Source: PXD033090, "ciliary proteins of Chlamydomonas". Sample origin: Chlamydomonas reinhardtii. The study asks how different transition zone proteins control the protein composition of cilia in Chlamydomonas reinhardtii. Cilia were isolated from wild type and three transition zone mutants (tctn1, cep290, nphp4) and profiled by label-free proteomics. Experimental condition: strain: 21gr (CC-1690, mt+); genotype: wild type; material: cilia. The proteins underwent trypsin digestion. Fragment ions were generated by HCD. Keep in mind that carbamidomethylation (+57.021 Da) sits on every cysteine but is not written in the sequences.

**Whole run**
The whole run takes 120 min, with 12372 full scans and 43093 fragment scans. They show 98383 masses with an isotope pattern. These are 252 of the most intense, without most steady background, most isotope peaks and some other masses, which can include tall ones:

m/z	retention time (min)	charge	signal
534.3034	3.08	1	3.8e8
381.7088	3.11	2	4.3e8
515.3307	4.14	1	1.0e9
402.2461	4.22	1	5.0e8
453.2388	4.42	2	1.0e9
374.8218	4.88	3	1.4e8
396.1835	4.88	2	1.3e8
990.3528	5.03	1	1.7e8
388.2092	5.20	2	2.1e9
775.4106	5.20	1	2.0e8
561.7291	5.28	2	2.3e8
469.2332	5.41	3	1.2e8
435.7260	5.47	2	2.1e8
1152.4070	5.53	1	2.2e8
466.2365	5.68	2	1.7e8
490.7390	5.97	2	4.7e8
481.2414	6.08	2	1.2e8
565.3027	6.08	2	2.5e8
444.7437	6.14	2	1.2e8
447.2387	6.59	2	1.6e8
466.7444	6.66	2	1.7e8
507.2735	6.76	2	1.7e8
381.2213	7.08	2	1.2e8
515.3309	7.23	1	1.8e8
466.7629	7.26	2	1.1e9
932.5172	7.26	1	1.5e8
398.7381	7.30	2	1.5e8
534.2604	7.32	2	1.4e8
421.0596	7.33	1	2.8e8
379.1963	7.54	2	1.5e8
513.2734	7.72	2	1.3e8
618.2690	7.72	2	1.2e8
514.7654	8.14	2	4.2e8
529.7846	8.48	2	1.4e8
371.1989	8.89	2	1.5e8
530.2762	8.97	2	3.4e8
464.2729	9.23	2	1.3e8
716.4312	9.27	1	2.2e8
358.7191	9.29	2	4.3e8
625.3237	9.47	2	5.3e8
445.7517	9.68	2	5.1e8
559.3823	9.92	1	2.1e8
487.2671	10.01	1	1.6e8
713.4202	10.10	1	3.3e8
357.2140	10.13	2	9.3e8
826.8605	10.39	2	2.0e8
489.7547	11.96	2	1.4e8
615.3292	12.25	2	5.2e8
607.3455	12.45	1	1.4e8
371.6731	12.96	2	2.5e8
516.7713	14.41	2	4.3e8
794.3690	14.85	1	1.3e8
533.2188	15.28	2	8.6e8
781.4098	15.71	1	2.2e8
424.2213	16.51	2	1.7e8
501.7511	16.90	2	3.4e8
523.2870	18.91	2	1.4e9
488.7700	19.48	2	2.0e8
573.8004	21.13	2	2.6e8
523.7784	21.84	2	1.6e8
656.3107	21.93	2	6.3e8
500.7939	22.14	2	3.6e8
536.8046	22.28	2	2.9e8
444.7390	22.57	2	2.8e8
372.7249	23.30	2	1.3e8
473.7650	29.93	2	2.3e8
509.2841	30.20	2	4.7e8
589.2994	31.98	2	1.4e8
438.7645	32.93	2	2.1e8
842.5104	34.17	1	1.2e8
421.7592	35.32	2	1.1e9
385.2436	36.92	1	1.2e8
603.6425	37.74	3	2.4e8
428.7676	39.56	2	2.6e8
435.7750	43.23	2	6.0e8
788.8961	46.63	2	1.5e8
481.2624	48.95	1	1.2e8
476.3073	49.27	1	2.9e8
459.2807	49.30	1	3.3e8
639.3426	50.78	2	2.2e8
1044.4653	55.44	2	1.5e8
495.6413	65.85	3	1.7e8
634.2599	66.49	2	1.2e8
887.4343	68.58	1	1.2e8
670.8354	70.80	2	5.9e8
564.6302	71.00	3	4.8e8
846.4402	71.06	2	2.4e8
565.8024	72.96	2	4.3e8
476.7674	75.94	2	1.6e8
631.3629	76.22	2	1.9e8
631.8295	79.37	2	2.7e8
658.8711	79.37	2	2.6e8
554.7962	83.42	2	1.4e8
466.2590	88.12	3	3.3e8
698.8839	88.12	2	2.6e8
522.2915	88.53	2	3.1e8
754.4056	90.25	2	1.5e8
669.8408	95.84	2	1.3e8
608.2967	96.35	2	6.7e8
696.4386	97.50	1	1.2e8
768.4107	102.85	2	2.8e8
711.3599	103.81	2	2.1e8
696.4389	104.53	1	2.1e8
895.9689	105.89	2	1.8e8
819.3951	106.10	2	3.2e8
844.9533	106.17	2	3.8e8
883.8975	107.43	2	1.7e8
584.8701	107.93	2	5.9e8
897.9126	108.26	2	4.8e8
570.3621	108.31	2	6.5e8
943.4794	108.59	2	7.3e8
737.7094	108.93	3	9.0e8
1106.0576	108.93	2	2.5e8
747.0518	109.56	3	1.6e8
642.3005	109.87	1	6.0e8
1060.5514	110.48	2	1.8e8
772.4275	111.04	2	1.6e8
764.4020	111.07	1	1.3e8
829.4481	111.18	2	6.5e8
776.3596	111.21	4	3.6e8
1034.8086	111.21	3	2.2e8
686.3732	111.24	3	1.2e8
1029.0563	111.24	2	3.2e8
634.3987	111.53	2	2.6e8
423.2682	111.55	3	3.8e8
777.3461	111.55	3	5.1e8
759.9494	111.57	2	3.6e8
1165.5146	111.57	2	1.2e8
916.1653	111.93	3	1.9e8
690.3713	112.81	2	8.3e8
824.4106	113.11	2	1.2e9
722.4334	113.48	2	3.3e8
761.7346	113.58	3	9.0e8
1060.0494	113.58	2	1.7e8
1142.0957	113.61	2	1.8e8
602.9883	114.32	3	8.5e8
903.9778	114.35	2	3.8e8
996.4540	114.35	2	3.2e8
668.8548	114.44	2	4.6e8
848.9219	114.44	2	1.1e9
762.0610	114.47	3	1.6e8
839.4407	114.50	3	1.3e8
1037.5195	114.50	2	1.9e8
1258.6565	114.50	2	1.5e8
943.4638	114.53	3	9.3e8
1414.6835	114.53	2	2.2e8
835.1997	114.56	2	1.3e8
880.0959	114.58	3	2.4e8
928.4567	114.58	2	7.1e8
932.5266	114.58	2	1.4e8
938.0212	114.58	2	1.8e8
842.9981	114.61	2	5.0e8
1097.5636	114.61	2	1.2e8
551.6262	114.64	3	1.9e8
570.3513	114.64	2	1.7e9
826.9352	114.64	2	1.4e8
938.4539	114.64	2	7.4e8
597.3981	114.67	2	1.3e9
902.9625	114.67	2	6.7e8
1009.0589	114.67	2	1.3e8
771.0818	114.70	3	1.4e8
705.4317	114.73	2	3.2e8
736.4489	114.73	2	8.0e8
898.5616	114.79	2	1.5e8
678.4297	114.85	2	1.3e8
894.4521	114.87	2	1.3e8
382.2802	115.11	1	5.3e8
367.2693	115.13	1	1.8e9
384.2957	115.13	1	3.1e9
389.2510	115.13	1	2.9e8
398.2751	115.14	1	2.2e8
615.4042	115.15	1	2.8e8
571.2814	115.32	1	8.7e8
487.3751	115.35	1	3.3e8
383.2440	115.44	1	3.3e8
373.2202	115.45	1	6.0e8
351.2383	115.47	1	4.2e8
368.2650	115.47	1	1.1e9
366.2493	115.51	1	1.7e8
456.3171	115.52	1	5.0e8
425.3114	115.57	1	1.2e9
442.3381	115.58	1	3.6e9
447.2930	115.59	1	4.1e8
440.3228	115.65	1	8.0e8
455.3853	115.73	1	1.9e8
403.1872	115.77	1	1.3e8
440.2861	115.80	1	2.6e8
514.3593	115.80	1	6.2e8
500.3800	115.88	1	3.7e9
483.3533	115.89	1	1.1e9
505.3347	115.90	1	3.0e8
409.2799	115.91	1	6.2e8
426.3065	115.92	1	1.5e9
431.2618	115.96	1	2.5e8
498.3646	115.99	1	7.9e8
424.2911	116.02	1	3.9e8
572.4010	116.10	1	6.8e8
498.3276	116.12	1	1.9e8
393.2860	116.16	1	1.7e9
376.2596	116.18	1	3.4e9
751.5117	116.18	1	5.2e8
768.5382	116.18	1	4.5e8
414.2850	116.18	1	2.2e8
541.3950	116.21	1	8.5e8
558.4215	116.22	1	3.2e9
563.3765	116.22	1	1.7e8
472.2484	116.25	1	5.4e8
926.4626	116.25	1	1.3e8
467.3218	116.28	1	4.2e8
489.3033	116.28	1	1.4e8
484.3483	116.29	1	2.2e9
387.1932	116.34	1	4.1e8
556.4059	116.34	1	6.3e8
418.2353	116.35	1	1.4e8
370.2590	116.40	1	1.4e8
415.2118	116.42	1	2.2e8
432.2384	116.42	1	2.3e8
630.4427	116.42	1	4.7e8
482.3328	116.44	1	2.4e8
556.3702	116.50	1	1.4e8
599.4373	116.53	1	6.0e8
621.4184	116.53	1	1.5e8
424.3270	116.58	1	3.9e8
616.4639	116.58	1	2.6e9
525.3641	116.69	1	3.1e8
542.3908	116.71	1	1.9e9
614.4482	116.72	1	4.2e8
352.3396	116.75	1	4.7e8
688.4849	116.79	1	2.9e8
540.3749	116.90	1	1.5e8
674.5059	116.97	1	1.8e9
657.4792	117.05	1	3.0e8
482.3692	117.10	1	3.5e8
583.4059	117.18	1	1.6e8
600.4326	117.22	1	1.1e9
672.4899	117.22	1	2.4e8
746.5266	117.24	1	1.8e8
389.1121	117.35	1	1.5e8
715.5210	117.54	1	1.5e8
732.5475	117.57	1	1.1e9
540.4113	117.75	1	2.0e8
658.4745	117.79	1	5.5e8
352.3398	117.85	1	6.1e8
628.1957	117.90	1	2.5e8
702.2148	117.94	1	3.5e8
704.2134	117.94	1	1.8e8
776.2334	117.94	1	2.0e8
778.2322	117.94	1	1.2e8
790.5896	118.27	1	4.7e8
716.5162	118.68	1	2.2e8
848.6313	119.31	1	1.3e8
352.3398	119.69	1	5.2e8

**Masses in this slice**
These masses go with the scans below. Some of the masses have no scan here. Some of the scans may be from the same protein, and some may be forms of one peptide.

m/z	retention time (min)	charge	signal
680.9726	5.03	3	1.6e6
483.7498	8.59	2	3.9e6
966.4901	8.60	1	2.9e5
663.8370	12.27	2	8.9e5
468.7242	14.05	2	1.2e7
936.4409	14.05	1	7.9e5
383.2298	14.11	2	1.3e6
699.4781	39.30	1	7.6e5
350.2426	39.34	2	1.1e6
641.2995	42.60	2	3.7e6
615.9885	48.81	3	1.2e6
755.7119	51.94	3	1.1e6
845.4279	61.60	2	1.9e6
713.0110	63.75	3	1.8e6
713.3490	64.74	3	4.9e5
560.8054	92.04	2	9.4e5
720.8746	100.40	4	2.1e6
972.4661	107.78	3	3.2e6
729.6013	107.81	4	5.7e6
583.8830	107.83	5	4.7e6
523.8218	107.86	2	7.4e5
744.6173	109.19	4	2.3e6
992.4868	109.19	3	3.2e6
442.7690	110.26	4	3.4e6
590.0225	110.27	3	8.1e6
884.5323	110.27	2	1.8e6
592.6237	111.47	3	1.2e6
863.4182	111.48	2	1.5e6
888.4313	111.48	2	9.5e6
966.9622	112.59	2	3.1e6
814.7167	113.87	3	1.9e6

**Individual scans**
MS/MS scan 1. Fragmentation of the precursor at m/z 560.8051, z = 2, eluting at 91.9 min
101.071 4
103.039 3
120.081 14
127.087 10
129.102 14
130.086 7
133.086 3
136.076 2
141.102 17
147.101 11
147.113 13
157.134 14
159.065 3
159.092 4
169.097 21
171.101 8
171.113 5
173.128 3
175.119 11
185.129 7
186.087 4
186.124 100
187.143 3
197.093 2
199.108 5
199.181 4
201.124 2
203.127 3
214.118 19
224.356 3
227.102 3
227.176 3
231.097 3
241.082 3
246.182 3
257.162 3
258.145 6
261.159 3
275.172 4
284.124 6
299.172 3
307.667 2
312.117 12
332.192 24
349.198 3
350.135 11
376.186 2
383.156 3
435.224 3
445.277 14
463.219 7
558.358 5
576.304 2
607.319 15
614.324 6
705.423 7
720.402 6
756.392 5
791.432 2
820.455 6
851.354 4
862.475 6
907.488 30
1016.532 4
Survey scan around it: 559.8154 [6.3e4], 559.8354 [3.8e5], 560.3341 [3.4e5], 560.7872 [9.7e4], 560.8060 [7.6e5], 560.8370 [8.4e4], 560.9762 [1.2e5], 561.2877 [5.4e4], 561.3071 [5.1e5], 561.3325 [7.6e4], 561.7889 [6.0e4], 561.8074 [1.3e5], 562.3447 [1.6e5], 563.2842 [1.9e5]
Ions assigned: 147.113 is y1 | 275.172 is y2 | 332.192 is y3 | 445.277 is y4 | 558.358 is y5 | 705.423 is y6 | 820.455 is y7 | 907.488 is y8 | 214.118 is b2 | 129.102 is y1-H2O | 130.086 is y1-NH3 | 257.162 is y2-H2O | 258.145 is y2-NH3 | 197.093 is b2-NH3 | 284.124 is b3-NH3 | 186.124 is a2 | 171.113 is internal-LG | 186.087 is internal-GQ | 199.181 is internal-LL-CO | 227.176 is internal-LL | 261.159 is internal-FL | 299.172 is internal-LGQ | 350.135 is internal-SDF | 376.186 is internal-DFL | 463.219 is internal-SDFL | 101.071 is imm. Q | 120.081 is imm. F
Peptide matches: {"NVSDFLLGQK": "confident, 99%"}
Source protein: Uncharacterized protein (CHLRE_06g298100v5, A8IP53)

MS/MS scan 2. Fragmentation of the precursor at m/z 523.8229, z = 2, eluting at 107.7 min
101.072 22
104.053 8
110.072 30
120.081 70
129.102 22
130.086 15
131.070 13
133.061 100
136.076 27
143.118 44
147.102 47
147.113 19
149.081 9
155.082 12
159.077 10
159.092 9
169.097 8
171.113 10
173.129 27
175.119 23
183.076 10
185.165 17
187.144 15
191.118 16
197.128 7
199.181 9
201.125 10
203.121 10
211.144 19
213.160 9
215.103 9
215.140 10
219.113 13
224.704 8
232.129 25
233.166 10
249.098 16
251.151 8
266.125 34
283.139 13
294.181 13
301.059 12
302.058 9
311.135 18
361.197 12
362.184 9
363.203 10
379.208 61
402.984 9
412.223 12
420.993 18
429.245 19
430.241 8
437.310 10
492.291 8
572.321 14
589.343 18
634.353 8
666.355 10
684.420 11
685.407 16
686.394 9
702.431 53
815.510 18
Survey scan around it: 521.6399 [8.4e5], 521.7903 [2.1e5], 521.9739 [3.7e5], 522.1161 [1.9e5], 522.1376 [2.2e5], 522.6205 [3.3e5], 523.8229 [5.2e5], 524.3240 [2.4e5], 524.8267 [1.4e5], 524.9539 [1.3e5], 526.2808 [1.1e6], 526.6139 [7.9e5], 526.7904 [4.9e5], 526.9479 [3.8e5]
Ions assigned: 133.061 is y1 | 232.129 is y2 | 266.125 is b2 | 379.208 is b3 | 589.343 is b5 | 702.431 is b6 | 815.510 is b7 | 215.103 is y2-NH3 | 249.098 is b2-NH3 | 361.197 is b3-H2O | 362.184 is b3-NH3 | 572.321 is b5-NH3 | 684.420 is b6-H2O | 685.407 is b6-NH3 | 101.072 is a1 | 437.310 is internal-LPII | 110.072 is imm. H
Peptide matches: {"QHLPIILVN": "confident, 99%"}
Source protein: PPM-type phosphatase domain-containing protein (CHLRE_01g030200v5, A8HQG8)

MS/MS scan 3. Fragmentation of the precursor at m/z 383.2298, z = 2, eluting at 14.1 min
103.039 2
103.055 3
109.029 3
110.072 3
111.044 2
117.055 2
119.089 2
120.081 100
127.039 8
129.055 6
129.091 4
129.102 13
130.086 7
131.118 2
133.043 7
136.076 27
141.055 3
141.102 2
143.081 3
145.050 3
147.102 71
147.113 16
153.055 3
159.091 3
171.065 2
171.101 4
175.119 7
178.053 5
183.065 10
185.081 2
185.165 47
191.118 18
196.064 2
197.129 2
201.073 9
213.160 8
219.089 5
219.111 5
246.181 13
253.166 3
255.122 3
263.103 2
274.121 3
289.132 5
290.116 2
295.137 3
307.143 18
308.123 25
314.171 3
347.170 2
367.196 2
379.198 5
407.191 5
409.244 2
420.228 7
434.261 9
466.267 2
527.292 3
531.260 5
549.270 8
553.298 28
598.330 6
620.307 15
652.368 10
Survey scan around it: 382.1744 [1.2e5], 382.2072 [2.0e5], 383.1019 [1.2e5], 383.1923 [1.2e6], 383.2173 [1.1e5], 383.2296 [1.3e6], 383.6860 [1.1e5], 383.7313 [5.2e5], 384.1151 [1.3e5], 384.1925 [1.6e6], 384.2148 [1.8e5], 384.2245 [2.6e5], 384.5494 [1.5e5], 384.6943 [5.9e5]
Ions assigned: 147.113 is y1 | 246.181 is y2 | 409.244 is y3 | 466.267 is y4 | 553.298 is y5 | 652.368 is y6 | 213.160 is b2 | 129.102 is y1-H2O | 130.086 is y1-NH3 | 185.165 is a2 | 290.116 is internal-SGY-H2O | 308.123 is internal-SGY | 407.191 is internal-VSGY | 136.076 is imm. Y
Peptide matches: {"LVSGYVK": "confident, 99%"}
Source protein: PPM-type phosphatase domain-containing protein (CHLRE_01g030200v5, A8HQG8)

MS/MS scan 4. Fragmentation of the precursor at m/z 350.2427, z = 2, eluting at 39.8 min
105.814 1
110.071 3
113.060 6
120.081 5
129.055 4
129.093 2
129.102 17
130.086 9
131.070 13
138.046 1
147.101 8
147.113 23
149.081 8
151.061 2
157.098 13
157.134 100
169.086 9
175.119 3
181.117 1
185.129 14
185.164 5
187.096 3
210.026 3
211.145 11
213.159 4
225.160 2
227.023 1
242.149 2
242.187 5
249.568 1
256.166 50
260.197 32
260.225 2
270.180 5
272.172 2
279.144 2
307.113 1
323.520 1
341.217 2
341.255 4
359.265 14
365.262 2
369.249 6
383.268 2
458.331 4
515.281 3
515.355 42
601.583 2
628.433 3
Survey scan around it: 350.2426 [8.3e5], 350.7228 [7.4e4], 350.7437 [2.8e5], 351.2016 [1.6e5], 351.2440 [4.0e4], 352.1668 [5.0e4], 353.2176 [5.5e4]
Ions assigned: 147.113 is y1 | 260.197 is y2 | 359.265 is y3 | 458.331 is y4 | 515.355 is y5 | 628.433 is y6 | 185.129 is b2 | 242.149 is b3 | 341.217 is b4 | 129.102 is y1-H2O | 130.086 is y1-NH3 | 242.187 is y2-H2O | 341.255 is y3-H2O | 157.134 is a2 | 157.098 is internal-GV | 185.164 is internal-VL-CO | 213.159 is internal-VL | 256.166 is internal-GVV | 270.180 is internal-LGV | 369.249 is internal-LGVV
Peptide matches: {"ALGVVLK": "fairly confident, 95%"}
Source protein: Uncharacterized protein (CHLRE_02g108450v5, A8I3Q0)

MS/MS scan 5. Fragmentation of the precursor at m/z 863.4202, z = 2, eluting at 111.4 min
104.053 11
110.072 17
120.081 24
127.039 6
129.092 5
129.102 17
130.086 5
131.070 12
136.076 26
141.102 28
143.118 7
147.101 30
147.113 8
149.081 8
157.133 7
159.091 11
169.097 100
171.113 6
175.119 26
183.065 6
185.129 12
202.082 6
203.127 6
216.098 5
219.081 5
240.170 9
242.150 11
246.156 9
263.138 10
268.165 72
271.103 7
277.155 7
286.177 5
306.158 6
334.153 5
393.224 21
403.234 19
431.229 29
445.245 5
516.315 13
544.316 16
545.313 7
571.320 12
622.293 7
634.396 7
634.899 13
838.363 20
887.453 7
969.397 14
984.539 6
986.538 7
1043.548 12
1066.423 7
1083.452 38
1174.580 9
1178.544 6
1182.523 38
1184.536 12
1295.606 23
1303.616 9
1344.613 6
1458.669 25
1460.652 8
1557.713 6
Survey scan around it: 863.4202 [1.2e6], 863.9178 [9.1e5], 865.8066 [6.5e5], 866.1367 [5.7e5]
Ions assigned: 175.119 is y1 | 246.156 is y2 | 393.224 is y3 | 622.293 is y5 | 838.363 is y7 | 1083.452 is y9 | 1182.523 is y10 | 1295.606 is y11 | 1458.669 is y12 | 169.097 is b2 | 268.165 is b3 | 431.229 is b4 | 544.316 is b5 | 1066.423 is y9-NH3 | 141.102 is a2 | 240.170 is a3 | 403.234 is a4 | 516.315 is a5 | 143.118 is internal-AV-CO | 171.113 is internal-AV | 219.081 is internal-MS | 263.138 is internal-VY | 277.155 is internal-YL | 104.053 is imm. M | 120.081 is imm. F | 136.076 is imm. Y
Peptide matches: {"PAVYLVNMSENDFAR": "confident, 99%"}
Source protein: Obg-like ATPase 1 (CHLRE_02g104900v5, A8I495)

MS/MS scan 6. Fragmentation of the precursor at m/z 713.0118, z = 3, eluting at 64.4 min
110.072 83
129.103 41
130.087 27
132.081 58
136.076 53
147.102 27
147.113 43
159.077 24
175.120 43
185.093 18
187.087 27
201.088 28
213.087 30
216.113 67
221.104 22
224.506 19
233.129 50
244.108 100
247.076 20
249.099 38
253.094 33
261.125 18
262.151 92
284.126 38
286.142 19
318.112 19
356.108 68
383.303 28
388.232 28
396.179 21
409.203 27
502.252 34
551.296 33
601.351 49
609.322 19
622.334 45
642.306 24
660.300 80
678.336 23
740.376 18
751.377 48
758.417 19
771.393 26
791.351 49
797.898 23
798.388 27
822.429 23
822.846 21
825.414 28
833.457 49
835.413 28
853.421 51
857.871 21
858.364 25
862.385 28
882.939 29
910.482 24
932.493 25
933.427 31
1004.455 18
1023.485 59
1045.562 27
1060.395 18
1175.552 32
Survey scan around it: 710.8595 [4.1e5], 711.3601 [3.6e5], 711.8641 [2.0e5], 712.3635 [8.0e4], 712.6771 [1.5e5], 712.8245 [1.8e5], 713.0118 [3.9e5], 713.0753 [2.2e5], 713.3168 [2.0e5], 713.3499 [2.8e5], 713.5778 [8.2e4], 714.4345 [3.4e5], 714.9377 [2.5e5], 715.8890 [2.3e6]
Ions assigned: 147.113 is y1 | 502.252 is y4 | 771.393 is y7 | 740.376 is y13^2+ | 797.898 is y14^2+ | 882.939 is y16^2+ | 244.108 is b2 | 129.103 is y1-H2O | 130.087 is y1-NH3 | 216.113 is a2 | 110.072 is imm. H
Peptide matches: {"GWEAVDLTNDHKPTAPEEK": "fairly confident, 90%"}
Source protein: PPM-type phosphatase domain-containing protein (CHLRE_01g030200v5, A8HQG8)

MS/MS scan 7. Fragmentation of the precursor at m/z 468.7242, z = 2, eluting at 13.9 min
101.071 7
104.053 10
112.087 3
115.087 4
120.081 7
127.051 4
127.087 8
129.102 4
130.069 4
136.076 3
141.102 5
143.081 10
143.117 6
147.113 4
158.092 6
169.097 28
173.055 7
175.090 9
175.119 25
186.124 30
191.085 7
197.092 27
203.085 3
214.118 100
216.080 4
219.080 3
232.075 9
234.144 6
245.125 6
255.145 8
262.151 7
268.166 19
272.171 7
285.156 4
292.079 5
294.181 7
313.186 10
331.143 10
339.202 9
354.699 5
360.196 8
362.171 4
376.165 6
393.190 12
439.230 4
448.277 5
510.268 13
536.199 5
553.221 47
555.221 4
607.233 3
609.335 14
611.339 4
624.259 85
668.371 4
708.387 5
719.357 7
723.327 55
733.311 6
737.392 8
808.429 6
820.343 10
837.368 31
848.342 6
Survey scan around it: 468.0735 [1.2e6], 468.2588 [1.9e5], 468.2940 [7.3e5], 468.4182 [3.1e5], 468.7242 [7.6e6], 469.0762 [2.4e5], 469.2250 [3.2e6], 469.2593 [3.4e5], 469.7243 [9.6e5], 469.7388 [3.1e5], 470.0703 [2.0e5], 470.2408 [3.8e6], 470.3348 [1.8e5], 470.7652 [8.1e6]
Ions assigned: 175.119 is y1 | 262.151 is y2 | 393.190 is y3 | 553.221 is y4 | 624.259 is y5 | 723.327 is y6 | 362.171 is y6^2+ | 837.368 is y7 | 214.118 is b2 | 313.186 is b3 | 158.092 is y1-NH3 | 245.125 is y2-NH3 | 376.165 is y3-NH3 | 536.199 is y4-NH3 | 607.233 is y5-NH3 | 820.343 is y7-NH3 | 197.092 is b2-NH3 | 186.124 is a2 | 191.085 is internal-MS-CO | 219.080 is internal-MS | 232.075 is internal-AC | 285.156 is internal-NVA | 292.079 is internal-CM | 331.143 is internal-VAC | 104.053 is imm. M | 112.087 is imm. R-NH3
Peptide matches: {"VNVACMSR": "confident, 99%"}
Source protein: PPM-type phosphatase domain-containing protein (CHLRE_01g030200v5, A8HQG8)

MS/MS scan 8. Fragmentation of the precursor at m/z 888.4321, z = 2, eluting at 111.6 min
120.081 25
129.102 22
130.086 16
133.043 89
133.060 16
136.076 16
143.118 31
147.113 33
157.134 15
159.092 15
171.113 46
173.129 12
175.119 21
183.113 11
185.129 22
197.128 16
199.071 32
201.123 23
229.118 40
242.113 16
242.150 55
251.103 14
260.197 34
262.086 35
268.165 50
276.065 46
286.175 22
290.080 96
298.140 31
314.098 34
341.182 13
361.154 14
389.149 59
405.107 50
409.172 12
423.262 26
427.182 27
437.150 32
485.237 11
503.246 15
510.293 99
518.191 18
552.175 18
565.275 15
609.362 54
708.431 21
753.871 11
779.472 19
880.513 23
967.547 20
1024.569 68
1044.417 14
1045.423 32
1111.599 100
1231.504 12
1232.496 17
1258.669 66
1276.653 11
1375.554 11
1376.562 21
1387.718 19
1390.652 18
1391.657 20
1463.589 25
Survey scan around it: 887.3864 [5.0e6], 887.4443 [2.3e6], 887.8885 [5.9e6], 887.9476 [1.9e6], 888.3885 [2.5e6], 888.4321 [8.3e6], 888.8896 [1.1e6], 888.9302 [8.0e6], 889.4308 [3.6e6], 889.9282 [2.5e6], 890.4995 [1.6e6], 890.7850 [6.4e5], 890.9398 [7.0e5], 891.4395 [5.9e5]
Ions assigned: 147.113 is y1 | 260.197 is y2 | 423.262 is y3 | 510.293 is y4 | 609.362 is y5 | 708.431 is y6 | 779.472 is y7 | 880.513 is y8 | 967.547 is y9 | 1024.569 is y10 | 1111.599 is y11 | 1258.669 is y12 | 1387.718 is y13 | 229.118 is b2 | 389.149 is b3 | 518.191 is b4 | 129.102 is y1-H2O | 130.086 is y1-NH3 | 201.123 is a2 | 361.154 is a3 | 143.118 is internal-AV-CO | 171.113 is internal-AV | 251.103 is internal-SY | 262.086 is internal-CE-CO | 268.165 is internal-VVS-H2O | 276.065 is internal-DC | 286.175 is internal-VVS | 290.080 is internal-CE | 405.107 is internal-DCE | 437.150 is internal-CEF | 552.175 is internal-DCEF | 120.081 is imm. F | 133.043 is imm. C(cam) | 136.076 is imm. Y
Peptide matches: {"IDCEFSGSTAVVSYLK": "confident, 99%"}
Source protein: PPM-type phosphatase domain-containing protein (CHLRE_01g030200v5, A8HQG8)

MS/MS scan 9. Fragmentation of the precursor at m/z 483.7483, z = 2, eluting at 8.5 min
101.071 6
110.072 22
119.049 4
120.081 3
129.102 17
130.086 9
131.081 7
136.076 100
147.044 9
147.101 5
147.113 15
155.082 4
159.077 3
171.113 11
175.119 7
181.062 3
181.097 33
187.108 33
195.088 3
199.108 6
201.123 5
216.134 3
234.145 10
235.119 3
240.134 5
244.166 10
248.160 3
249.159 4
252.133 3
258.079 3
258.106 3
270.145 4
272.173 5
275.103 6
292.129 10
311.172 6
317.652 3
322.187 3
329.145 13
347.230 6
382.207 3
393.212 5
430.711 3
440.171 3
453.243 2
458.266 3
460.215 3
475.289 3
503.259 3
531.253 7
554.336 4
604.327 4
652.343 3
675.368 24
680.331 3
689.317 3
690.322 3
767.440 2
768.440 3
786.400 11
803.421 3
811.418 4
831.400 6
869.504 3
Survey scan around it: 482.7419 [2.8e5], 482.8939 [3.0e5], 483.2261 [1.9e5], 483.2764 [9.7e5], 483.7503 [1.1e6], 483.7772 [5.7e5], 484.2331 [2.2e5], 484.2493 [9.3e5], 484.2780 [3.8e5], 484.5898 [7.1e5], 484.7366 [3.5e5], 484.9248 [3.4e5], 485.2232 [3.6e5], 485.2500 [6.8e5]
Ions assigned: 147.113 is y1 | 234.145 is y2 | 347.230 is y3 | 475.289 is y4 | 604.327 is y5 | 675.368 is y6 | 803.421 is y7 | 292.129 is b2 | 129.102 is y1-H2O | 130.086 is y1-NH3 | 216.134 is y2-H2O | 458.266 is y4-NH3 | 786.400 is y7-NH3 | 393.212 is y7-H2O^2+ | 275.103 is b2-NH3 | 201.123 is internal-LS | 329.145 is internal-QAE | 101.071 is imm. Q | 136.076 is imm. Y
Peptide matches: {"YQAEQLSK": "confident, 99%"}
Source protein: Dienelactone hydrolase domain-containing protein (CHLRE_06g294000v5, A0A2K3DQG5)

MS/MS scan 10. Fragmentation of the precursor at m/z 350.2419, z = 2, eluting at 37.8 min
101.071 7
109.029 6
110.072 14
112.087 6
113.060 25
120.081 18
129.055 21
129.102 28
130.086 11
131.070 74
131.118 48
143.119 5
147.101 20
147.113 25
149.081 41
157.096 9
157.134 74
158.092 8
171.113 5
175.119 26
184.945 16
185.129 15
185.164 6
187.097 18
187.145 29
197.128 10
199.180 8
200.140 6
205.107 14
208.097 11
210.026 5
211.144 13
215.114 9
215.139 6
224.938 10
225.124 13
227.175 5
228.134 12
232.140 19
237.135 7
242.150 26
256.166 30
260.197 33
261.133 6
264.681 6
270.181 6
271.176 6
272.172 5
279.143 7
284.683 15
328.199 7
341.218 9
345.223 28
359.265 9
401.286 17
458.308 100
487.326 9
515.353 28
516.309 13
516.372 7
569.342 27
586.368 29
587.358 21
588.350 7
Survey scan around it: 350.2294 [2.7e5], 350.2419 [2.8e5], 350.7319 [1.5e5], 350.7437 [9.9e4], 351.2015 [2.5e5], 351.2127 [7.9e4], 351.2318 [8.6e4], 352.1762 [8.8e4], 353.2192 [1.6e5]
The same precursor as scan 4, but 2 min earlier. Shared peaks include that scan's b2, b3, b4, y1, y2, y3 and y5.
Ions assigned: 147.113 is y1 | 260.197 is y2 | 359.265 is y3 | 515.353 is y5 | 185.129 is b2 | 242.150 is b3 | 341.218 is b4 | 129.102 is y1-H2O | 130.086 is y1-NH3 | 157.134 is a2
Peptide matches: {"ALGVVLK": "leaning, 70%", "ALALAIK": "doubtful, 5%", "other": "doubtful, 25%"}
Different peptides fit this precursor.
Source protein: Uncharacterized protein (CHLRE_02g108450v5, A8I3Q0), if the peptide is right

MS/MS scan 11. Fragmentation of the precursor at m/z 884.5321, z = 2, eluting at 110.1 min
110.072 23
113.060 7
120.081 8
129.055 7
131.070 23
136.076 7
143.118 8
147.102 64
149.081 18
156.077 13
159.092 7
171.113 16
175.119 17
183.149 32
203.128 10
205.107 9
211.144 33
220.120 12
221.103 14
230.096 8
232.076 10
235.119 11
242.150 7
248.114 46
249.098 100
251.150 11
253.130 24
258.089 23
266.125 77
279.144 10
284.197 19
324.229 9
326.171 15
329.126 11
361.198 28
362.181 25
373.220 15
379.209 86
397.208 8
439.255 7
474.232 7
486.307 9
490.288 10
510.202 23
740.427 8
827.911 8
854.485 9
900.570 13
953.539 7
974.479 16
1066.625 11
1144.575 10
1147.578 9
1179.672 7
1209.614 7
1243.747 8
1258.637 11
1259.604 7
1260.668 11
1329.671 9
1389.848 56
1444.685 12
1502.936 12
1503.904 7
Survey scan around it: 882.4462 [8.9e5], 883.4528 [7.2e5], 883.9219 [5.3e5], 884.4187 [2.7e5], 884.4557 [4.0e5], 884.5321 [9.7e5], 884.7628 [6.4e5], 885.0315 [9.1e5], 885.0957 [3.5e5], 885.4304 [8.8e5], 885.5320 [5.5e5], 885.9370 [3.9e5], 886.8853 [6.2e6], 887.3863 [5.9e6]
Against scan 2, this peptide measures about 721.42 Da heavier. The peaks in common include scan 2's b2 and b3. Shifted by that mass: scan 2's y2 to 953.539 (y8 here).
Ions assigned: 490.288 is y4 | 740.427 is y6 | 953.539 is y8 | 1066.625 is y9 | 1389.848 is y12 | 1502.936 is y13 | 266.125 is b2 | 379.209 is b3 | 248.114 is b2-H2O | 249.098 is b2-NH3 | 361.198 is b3-H2O | 362.181 is b3-NH3 | 251.150 is internal-HL | 110.072 is imm. H
Peptide matches: {"QHLPIILVNHLTLEK": "confident, 99%"}
Source protein: PPM-type phosphatase domain-containing protein (CHLRE_01g030200v5, A8HQG8)
Probably mixed in: LPLDANGLTEEELPTR, 2+, precursor 884.46. Ions: 175.119 is y1 | 211.144 is b2 | 324.229 is b3 | 373.220 is y3 | 439.255 is b4 | 486.307 is y4 | 974.479 is y8 | 1329.671 is y12 | 1444.685 is y13

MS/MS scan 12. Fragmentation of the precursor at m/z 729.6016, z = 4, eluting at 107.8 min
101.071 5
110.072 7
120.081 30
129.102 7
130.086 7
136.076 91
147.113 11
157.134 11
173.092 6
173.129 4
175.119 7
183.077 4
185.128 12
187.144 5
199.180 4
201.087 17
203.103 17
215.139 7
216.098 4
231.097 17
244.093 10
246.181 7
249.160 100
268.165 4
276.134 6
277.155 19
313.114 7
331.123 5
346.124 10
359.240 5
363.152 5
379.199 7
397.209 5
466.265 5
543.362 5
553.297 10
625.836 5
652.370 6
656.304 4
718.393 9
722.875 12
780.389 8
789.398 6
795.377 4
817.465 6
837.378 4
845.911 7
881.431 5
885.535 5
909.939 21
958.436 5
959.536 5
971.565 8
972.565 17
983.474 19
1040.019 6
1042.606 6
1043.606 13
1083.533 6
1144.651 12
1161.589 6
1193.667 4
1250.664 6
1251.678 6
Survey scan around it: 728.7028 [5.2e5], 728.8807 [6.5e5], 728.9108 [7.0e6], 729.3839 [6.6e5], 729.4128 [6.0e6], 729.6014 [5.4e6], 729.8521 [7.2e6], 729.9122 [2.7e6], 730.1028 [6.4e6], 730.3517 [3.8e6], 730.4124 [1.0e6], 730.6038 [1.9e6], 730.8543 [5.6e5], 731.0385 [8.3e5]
Against scan 3, the neutral mass is about 2149.93 Da heavier. The peaks in common include that scan's y1, y2, y4, y5 and y6.
Ions assigned: 147.113 is y1 | 246.181 is y2 | 466.265 is y4 | 553.297 is y5 | 652.370 is y6 | 959.536 is y9 | 1250.664 is y12 | 625.836 is y12^2+ | 722.875 is y14^2+ | 780.389 is y15^2+ | 845.911 is y16^2+ | 881.431 is y17^2+ | 909.939 is y18^2+ | 983.474 is y19^2+ | 1040.019 is y20^2+ | 1083.533 is y21^2+ | 277.155 is b2 | 129.102 is y1-H2O | 130.086 is y1-NH3 | 249.160 is a2 | 187.144 is internal-IT-CO | 203.103 is internal-TE-CO | 215.139 is internal-IT | 216.098 is internal-QS | 231.097 is internal-TE | 244.093 is internal-DQ | 276.134 is internal-FGA | 313.114 is internal-DQS-H2O | 331.123 is internal-DQS | 346.124 is internal-TED | 101.071 is imm. Q | 110.072 is imm. H | 120.081 is imm. F | 136.076 is imm. Y | 1251.678 is y12 isotope
Peptide matches: {"YITEDQSLFGAMDGHGPHGHLVSGYVK": "confident, 99%"}
Source protein: PPM-type phosphatase domain-containing protein (CHLRE_01g030200v5, A8HQG8)
Probably mixed in: EALTASNNLALALR, 2+, precursor 728.91. Ions: 175.119 is y1 | 201.087 is b2 | 359.240 is y3 | 543.362 is y5 | 971.565 is y9 | 1042.606 is y10

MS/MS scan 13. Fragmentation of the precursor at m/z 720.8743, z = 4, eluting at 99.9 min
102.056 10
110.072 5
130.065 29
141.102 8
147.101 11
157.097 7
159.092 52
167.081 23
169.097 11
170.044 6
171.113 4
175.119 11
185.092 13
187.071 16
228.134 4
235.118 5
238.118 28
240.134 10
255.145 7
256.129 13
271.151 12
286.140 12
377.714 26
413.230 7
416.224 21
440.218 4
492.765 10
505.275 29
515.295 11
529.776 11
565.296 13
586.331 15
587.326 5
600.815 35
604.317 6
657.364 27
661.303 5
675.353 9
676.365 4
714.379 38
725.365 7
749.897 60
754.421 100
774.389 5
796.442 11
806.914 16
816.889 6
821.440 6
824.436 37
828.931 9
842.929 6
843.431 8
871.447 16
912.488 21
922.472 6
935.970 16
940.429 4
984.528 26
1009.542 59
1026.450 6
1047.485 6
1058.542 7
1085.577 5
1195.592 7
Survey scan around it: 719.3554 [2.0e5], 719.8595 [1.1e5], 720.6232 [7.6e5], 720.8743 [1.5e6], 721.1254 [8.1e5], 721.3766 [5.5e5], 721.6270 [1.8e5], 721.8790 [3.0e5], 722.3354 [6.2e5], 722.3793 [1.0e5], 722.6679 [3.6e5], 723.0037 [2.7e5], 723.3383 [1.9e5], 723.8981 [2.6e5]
Ions assigned: none
Peptide matches: unidentified
Some peaks fit a peptide that may have been co-isolated: NRPGTAGAVPHAALNAWGEPSAPAAVGSPR, 4+, precursor 720.62. Ions: 175.119 is y1 | 271.151 is b2 | 416.224 is y4 | 515.295 is y5 | 586.331 is y6 | 657.364 is y7 | 725.365 is b8 | 754.421 is y8 | 824.436 is b9 | 912.488 is y10 | 1009.542 is y11 | 1058.542 is b11

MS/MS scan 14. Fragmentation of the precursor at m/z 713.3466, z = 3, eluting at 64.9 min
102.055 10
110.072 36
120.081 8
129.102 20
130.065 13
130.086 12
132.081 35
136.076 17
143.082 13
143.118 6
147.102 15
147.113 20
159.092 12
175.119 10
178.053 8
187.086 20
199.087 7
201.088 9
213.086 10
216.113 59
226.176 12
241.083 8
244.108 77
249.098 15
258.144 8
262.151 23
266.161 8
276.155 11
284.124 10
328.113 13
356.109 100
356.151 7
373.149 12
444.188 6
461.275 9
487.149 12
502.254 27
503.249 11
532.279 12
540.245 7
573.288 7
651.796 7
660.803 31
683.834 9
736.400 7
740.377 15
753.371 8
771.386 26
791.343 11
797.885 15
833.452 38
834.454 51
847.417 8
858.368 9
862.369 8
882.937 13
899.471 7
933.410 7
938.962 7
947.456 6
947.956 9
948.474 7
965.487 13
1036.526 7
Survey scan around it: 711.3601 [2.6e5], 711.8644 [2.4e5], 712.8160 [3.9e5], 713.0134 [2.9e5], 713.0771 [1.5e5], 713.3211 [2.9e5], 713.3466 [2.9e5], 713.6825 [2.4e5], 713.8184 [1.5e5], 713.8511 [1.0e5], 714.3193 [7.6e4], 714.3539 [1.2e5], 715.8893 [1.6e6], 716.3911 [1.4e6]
Ions assigned: 147.113 is y1 | 276.155 is y2 | 502.254 is y4 | 573.288 is y5 | 771.386 is y7 | 899.471 is y8 | 1036.526 is y9 | 740.377 is y13^2+ | 797.885 is y14^2+ | 847.417 is y15^2+ | 882.937 is y16^2+ | 947.456 is y17^2+ | 244.108 is b2 | 373.149 is b3 | 444.188 is b4 | 683.834 is b12^2+ | 129.102 is y1-H2O | 130.086 is y1-NH3 | 258.144 is y2-H2O | 938.962 is y17-NH3^2+ | 753.371 is b7-H2O | 216.113 is a2 | 102.055 is imm. E | 110.072 is imm. H | 159.092 is imm. W | 947.956 is y17^2+ isotope
Peptide matches: {"GWEAVDLTNDHKPTAPEEK as its M+1 isotope": "confident, 99%"}
Source protein: PPM-type phosphatase domain-containing protein (CHLRE_01g030200v5, A8HQG8)

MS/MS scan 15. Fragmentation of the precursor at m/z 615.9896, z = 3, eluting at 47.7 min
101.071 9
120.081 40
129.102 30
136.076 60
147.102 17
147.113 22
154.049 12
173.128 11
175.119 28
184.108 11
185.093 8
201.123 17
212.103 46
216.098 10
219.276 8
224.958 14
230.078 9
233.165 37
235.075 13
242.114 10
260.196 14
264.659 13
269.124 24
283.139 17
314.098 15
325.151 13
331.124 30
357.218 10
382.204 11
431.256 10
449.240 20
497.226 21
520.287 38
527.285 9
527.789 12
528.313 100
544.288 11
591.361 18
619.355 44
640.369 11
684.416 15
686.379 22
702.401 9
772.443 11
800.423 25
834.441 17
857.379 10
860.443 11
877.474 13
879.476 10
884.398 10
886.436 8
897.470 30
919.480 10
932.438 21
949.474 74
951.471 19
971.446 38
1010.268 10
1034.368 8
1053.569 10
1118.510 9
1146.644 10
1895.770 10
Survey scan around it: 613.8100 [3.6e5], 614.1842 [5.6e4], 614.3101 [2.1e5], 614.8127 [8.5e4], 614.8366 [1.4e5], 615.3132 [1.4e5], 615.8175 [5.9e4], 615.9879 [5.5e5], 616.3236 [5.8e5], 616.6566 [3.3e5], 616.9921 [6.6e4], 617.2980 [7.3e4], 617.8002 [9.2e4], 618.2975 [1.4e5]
Ions assigned: 147.113 is y1 | 260.196 is y2 | 431.256 is y4 | 528.313 is y5 | 264.659 is y5^2+ | 686.379 is y7 | 800.423 is y8 | 897.470 is y9 | 449.240 is y9^2+ | 357.218 is b3 | 520.287 is b4 | 619.355 is b5 | 834.441 is b7 | 949.474 is b8 | 129.102 is y1-H2O | 879.476 is y9-H2O | 702.401 is b6-H2O | 932.438 is b8-NH3 | 591.361 is a5 | 173.128 is internal-LS-CO | 184.108 is internal-PN-CO | 201.123 is internal-LS | 212.103 is internal-PN | 216.098 is internal-TN | 230.078 is internal-ND | 242.114 is internal-SPG | 269.124 is internal-PGN | 283.139 is internal-PNA | 331.124 is internal-TND | 382.204 is internal-PGNL | 136.076 is imm. Y
Peptide matches: {"RLSYVTNDPNASPGNLK": "confident, 99%"}
Source protein: PPM-type phosphatase domain-containing protein (CHLRE_01g030200v5, A8HQG8)

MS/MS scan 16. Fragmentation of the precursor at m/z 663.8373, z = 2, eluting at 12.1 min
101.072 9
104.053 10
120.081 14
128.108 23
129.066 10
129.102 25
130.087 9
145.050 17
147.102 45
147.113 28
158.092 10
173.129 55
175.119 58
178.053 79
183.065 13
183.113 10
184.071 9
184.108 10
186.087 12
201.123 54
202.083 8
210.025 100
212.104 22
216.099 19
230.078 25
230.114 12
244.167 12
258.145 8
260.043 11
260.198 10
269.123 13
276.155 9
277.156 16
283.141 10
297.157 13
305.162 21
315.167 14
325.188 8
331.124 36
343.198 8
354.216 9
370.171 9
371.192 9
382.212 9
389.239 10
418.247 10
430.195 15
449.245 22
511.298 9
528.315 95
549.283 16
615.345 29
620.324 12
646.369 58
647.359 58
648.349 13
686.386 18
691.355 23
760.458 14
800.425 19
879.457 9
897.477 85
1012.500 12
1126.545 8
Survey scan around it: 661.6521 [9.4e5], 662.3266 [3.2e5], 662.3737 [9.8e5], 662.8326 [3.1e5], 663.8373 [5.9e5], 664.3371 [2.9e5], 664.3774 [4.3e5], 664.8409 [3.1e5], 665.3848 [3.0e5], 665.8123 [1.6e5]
Compared with scan 15, this peptide measures about 519.29 Da lighter. Recurring here: scan 15's y1, y2, y5, y7, y8, y9 and y9^2+. Shifted by that mass: that scan's b8 to 430.195 (b4 here).
Ions assigned: 147.113 is y1 | 260.198 is y2 | 528.315 is y5 | 615.345 is y6 | 686.386 is y7 | 800.425 is y8 | 897.477 is y9 | 449.245 is y9^2+ | 1012.500 is y10 | 1126.545 is y11 | 201.123 is b2 | 315.167 is b3 | 430.195 is b4 | 129.102 is y1-H2O | 130.087 is y1-NH3 | 879.457 is y9-H2O | 183.113 is b2-H2O | 297.157 is b3-H2O | 173.129 is a2 | 269.123 is internal-PGN | 283.141 is internal-PNA | 331.124 is internal-TND | 370.171 is internal-PNAS | 382.212 is internal-PGNL
Peptide matches: {"VTNDPNASPGNLK": "confident, 99%"}
Source protein: PPM-type phosphatase domain-containing protein (CHLRE_01g030200v5, A8HQG8)

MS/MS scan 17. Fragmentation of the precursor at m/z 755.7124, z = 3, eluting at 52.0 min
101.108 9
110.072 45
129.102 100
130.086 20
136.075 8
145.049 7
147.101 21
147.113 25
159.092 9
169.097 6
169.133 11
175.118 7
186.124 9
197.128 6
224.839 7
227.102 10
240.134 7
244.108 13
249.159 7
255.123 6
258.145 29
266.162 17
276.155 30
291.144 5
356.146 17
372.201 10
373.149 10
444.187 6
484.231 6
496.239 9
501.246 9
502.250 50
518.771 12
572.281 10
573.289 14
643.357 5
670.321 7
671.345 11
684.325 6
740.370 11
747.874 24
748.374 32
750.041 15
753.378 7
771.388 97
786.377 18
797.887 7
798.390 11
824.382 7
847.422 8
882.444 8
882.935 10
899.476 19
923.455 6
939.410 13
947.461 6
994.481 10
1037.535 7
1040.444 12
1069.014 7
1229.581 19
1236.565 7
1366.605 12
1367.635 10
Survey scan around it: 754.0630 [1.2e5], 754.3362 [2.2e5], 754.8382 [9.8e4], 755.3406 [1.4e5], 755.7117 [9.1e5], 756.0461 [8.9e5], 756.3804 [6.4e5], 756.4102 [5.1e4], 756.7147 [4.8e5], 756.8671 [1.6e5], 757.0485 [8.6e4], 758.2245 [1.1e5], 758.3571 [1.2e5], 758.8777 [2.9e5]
Compared with scan 6, this peptide measures about 128.10 Da heavier. The peaks in common include scan 6's y1, y4, y7, y13^2+, y14^2+ and y16^2+. Shifted by that mass: that scan's b2 to 372.201 (b3 here).
Ions assigned: 147.113 is y1 | 276.155 is y2 | 502.250 is y4 | 573.289 is y5 | 771.388 is y7 | 518.771 is y9^2+ | 740.370 is y13^2+ | 797.887 is y14^2+ | 847.422 is y15^2+ | 882.935 is y16^2+ | 947.461 is y17^2+ | 1069.014 is y19^2+ | 186.124 is b2 | 372.201 is b3 | 501.246 is b4 | 572.281 is b5 | 671.345 is b6 | 786.377 is b7 | 1229.581 is b11 | 747.874 is b13^2+ | 882.444 is b16^2+ | 129.102 is y1-H2O | 130.086 is y1-NH3 | 258.145 is y2-H2O | 753.378 is y7-H2O | 169.097 is b2-NH3 | 101.108 is a1 | 643.357 is a6 | 750.041 is prec-NH3^3+ | 227.102 is internal-PE | 244.108 is internal-GW | 266.162 is internal-HK | 356.146 is internal-PEE | 373.149 is internal-GWE | 444.187 is internal-GWEA | 496.239 is internal-PTAPE | 110.072 is imm. H | 159.092 is imm. W | 748.374 is b13^2+ isotope | 798.390 is y14^2+ isotope
Peptide matches: {"KGWEAVDLTNDHKPTAPEEK": "confident, 99%"}
Source protein: PPM-type phosphatase domain-containing protein (CHLRE_01g030200v5, A8HQG8)

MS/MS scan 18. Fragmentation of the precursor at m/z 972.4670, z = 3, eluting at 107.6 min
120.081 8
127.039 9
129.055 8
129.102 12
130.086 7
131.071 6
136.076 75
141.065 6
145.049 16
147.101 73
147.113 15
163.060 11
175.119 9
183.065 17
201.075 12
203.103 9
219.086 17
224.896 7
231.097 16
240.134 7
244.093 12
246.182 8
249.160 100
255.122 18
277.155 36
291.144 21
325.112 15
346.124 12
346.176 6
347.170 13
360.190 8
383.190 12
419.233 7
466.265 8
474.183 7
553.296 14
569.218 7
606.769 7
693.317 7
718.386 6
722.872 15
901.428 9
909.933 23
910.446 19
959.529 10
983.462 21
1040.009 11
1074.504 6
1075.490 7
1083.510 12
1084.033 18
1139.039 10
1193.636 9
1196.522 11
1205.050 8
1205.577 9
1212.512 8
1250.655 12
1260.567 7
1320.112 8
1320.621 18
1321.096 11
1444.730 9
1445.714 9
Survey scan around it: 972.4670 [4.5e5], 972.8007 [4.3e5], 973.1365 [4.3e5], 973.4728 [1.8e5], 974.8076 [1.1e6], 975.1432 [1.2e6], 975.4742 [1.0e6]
Same neutral mass as scan 12, at another charge and at about the same time. The peaks in common include scan 12's y5, y9, y12, y14^2+, y18^2+, y19^2+, y20^2+ and y21^2+.
Ions assigned: 147.113 is y1 | 246.182 is y2 | 466.265 is y4 | 553.296 is y5 | 959.529 is y9 | 1193.636 is y11 | 1250.655 is y12 | 1444.730 is y14 | 722.872 is y14^2+ | 909.933 is y18^2+ | 983.462 is y19^2+ | 1040.009 is y20^2+ | 1083.510 is y21^2+ | 1205.050 is y23^2+ | 1320.112 is y25^2+ | 277.155 is b2 | 129.102 is y1-H2O | 130.086 is y1-NH3 | 901.428 is y18-NH3^2+ | 1074.504 is y21-H2O^2+ | 1139.039 is y22-NH3^2+ | 1260.567 is y24-H2O^2+ | 360.190 is b3-H2O | 249.160 is a2 | 203.103 is internal-TE-CO | 231.097 is internal-TE | 244.093 is internal-DQ | 346.124 is internal-TED | 474.183 is internal-TEDQ | 120.081 is imm. F | 136.076 is imm. Y | 1320.621 is y25^2+ isotope
Peptide matches: {"YITEDQSLFGAMDGHGPHGHLVSGYVK": "confident, 99%"}
Source protein: PPM-type phosphatase domain-containing protein (CHLRE_01g030200v5, A8HQG8)

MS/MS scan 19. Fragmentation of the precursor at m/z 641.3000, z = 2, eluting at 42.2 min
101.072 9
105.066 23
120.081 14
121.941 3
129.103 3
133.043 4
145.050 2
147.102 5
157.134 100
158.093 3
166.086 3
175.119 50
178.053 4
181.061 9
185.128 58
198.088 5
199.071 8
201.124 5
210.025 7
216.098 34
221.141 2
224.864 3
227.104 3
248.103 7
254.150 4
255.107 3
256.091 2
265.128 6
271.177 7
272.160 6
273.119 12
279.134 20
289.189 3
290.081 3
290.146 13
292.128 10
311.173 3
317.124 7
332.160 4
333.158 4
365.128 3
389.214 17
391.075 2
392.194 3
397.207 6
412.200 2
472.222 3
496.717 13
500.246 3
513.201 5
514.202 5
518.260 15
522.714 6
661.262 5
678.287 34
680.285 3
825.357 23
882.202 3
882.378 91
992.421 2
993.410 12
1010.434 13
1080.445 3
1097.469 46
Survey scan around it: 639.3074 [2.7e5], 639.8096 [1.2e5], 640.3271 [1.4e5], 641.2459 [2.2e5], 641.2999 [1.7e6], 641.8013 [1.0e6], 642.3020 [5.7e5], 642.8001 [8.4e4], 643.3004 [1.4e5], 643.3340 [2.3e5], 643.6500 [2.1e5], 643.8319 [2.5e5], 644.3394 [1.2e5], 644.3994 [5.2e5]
Ions assigned: 175.119 is y1 | 290.146 is y2 | 389.214 is y3 | 518.260 is y4 | 678.287 is y5 | 825.357 is y6 | 882.378 is y7 | 1010.434 is y8 | 1097.469 is y9 | 185.128 is b2 | 272.160 is b3 | 158.093 is y1-NH3 | 273.119 is y2-NH3 | 500.246 is y4-H2O | 661.262 is y5-NH3 | 992.421 is y8-H2O | 993.410 is y8-NH3 | 496.717 is y8-H2O^2+ | 1080.445 is y9-NH3 | 254.150 is b3-H2O | 157.134 is a2 | 198.088 is internal-SQ-H2O | 201.124 is internal-LS | 216.098 is internal-SQ | 290.081 is internal-CE | 333.158 is internal-QGF | 365.128 is internal-GFC | 101.072 is imm. Q | 120.081 is imm. F | 133.043 is imm. C(cam)
Peptide matches: {"ALSQGFCEVDR": "confident, 99%"}
Source protein: PPM-type phosphatase domain-containing protein (CHLRE_01g030200v5, A8HQG8)

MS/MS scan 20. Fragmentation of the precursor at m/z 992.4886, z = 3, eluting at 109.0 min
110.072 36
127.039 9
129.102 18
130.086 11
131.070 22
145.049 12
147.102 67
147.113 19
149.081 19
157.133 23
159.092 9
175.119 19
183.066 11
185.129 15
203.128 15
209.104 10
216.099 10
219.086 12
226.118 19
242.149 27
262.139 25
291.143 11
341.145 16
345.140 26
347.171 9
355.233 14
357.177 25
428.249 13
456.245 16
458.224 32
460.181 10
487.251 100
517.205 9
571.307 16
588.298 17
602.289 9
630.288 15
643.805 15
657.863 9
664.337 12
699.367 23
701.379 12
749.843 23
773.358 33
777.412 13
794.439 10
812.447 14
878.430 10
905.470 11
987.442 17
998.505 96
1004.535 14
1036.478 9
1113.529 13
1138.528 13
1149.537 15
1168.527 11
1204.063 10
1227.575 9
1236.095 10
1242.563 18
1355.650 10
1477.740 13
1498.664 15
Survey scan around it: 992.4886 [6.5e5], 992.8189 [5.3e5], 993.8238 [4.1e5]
Ions assigned: 147.113 is y1 | 262.139 is y2 | 487.251 is y4 | 588.298 is y5 | 701.379 is y6 | 1149.537 is y10 | 643.805 is y11^2+ | 1498.664 is y13 | 749.843 is y13^2+ | 1168.527 is y21^2+ | 1204.063 is y22^2+ | 185.129 is b2 | 242.149 is b3 | 357.177 is b4 | 456.245 is b5 | 777.412 is b8 | 905.470 is b9 | 1004.535 is b10 | 1477.740 is b15 | 129.102 is y1-H2O | 130.086 is y1-NH3 | 1236.095 is b24-H2O^2+ | 157.133 is a2 | 428.249 is a5 | 341.145 is internal-PQD | 110.072 is imm. H
Peptide matches: {"ALGDVLAHQVGVTSEPDHSTMELTPQDK": "confident, 99%"}
Source protein: PPM-type phosphatase domain-containing protein (CHLRE_01g030200v5, A8HQG8)

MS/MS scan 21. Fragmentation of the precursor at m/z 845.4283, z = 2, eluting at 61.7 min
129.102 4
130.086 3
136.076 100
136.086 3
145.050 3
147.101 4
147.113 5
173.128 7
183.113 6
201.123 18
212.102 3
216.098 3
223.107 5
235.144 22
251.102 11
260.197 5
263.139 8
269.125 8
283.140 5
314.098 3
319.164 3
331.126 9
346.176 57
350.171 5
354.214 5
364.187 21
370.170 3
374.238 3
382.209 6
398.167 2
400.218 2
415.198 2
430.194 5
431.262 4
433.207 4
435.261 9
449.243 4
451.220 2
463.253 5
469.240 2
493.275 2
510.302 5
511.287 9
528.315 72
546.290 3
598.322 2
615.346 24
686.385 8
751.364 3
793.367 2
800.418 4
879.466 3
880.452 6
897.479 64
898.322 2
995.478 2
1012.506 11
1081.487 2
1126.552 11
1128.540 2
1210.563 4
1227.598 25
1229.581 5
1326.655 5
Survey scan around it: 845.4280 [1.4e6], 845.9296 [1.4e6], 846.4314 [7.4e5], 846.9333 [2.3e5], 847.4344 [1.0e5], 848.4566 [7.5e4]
Relative to scan 15, this peptide measures about 156.10 Da lighter. Recurring here: scan 15's y1, y2, y4, y5, y7, y8, y9 and y9^2+. Moved by the same mass: that scan's b4 to 364.187 (b3 here), b5 to 463.253 (b4 here), b8 to 793.367 (b7 here).
Ions assigned: 147.113 is y1 | 260.197 is y2 | 374.238 is y3 | 431.262 is y4 | 528.315 is y5 | 615.346 is y6 | 686.385 is y7 | 800.418 is y8 | 897.479 is y9 | 449.243 is y9^2+ | 1012.506 is y10 | 1126.552 is y11 | 1227.598 is y12 | 1326.655 is y13 | 201.123 is b2 | 364.187 is b3 | 463.253 is b4 | 793.367 is b7 | 129.102 is y1-H2O | 130.086 is y1-NH3 | 511.287 is y5-NH3 | 598.322 is y6-NH3 | 879.466 is y9-H2O | 880.452 is y9-NH3 | 995.478 is y10-NH3 | 1210.563 is y12-NH3 | 183.113 is b2-H2O | 346.176 is b3-H2O | 546.290 is b5-H2O | 173.128 is a2 | 435.261 is a4 | 212.102 is internal-PN | 216.098 is internal-TN | 223.107 is internal-SY-CO | 235.144 is internal-YV-CO | 251.102 is internal-SY | 263.139 is internal-YV | 269.125 is internal-PGN | 283.140 is internal-PNA | 331.126 is internal-TND | 350.171 is internal-SYV | 370.170 is internal-PNAS | 382.209 is internal-PGNL | 398.167 is internal-DPNA | 430.194 is internal-VTND | 451.220 is internal-SYVT | 136.076 is imm. Y
Peptide matches: {"LSYVTNDPNASPGNLK": "confident, 99%"}
Source protein: PPM-type phosphatase domain-containing protein (CHLRE_01g030200v5, A8HQG8)

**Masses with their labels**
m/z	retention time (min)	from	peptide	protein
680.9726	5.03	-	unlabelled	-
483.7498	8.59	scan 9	YQAEQLSK	Dienelactone hydrolase domain-containing protein (A0A2K3DQG5)
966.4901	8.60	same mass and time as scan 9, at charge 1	YQAEQLSK	Dienelactone hydrolase domain-containing protein (A0A2K3DQG5)
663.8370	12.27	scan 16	VTNDPNASPGNLK	PPM-type phosphatase domain-containing protein (A8HQG8)
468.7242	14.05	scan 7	VNVACMSR	PPM-type phosphatase domain-containing protein (A8HQG8)
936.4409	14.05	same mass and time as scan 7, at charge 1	VNVACMSR	PPM-type phosphatase domain-containing protein (A8HQG8)
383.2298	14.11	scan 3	LVSGYVK	PPM-type phosphatase domain-containing protein (A8HQG8)
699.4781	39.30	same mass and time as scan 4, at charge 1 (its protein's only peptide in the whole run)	ALGVVLK	Uncharacterized protein (A8I3Q0) (rests on one peptide)
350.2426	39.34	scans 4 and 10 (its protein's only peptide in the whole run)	ALGVVLK	Uncharacterized protein (A8I3Q0) (rests on one peptide)
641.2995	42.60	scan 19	ALSQGFCEVDR	PPM-type phosphatase domain-containing protein (A8HQG8)
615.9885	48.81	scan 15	RLSYVTNDPNASPGNLK	PPM-type phosphatase domain-containing protein (A8HQG8)
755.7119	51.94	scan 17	KGWEAVDLTNDHKPTAPEEK	PPM-type phosphatase domain-containing protein (A8HQG8)
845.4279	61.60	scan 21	LSYVTNDPNASPGNLK	PPM-type phosphatase domain-containing protein (A8HQG8)
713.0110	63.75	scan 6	GWEAVDLTNDHKPTAPEEK	PPM-type phosphatase domain-containing protein (A8HQG8)
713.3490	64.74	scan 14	GWEAVDLTNDHKPTAPEEK as its M+1 isotope	PPM-type phosphatase domain-containing protein (A8HQG8)
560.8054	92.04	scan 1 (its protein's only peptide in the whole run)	NVSDFLLGQK	Uncharacterized protein (A8IP53) (rests on one peptide)
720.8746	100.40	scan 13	unlabelled	-
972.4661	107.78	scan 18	YITEDQSLFGAMDGHGPHGHLVSGYVK	PPM-type phosphatase domain-containing protein (A8HQG8)
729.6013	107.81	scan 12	YITEDQSLFGAMDGHGPHGHLVSGYVK	PPM-type phosphatase domain-containing protein (A8HQG8)
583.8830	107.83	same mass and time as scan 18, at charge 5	YITEDQSLFGAMDGHGPHGHLVSGYVK	PPM-type phosphatase domain-containing protein (A8HQG8)
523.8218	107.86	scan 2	QHLPIILVN	PPM-type phosphatase domain-containing protein (A8HQG8)
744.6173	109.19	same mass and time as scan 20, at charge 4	ALGDVLAHQVGVTSEPDHSTMELTPQDK	PPM-type phosphatase domain-containing protein (A8HQG8)
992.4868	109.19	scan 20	ALGDVLAHQVGVTSEPDHSTMELTPQDK	PPM-type phosphatase domain-containing protein (A8HQG8)
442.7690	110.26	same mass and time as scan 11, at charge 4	QHLPIILVNHLTLEK	PPM-type phosphatase domain-containing protein (A8HQG8)
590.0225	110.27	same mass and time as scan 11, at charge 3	QHLPIILVNHLTLEK	PPM-type phosphatase domain-containing protein (A8HQG8)
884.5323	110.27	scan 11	QHLPIILVNHLTLEK	PPM-type phosphatase domain-containing protein (A8HQG8)
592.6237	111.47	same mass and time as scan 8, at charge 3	IDCEFSGSTAVVSYLK	PPM-type phosphatase domain-containing protein (A8HQG8)
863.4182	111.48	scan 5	PAVYLVNMSENDFAR	Obg-like ATPase 1 (A8I495)
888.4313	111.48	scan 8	IDCEFSGSTAVVSYLK	PPM-type phosphatase domain-containing protein (A8HQG8)
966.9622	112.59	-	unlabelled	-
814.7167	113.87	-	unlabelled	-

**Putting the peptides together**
- Scans 2, 3, 6, 7, 8, 11, 12, 14, 15, 16, 17, 18, 19, 20 and 21: 13 peptides of PPM-type phosphatase domain-containing protein (CHLRE_01g030200v5, A8HQG8). These scans cover residues 92-108, 145-152, 173-214, 219-229, 236-251, 273-292 and 333-360 of its 424 residues.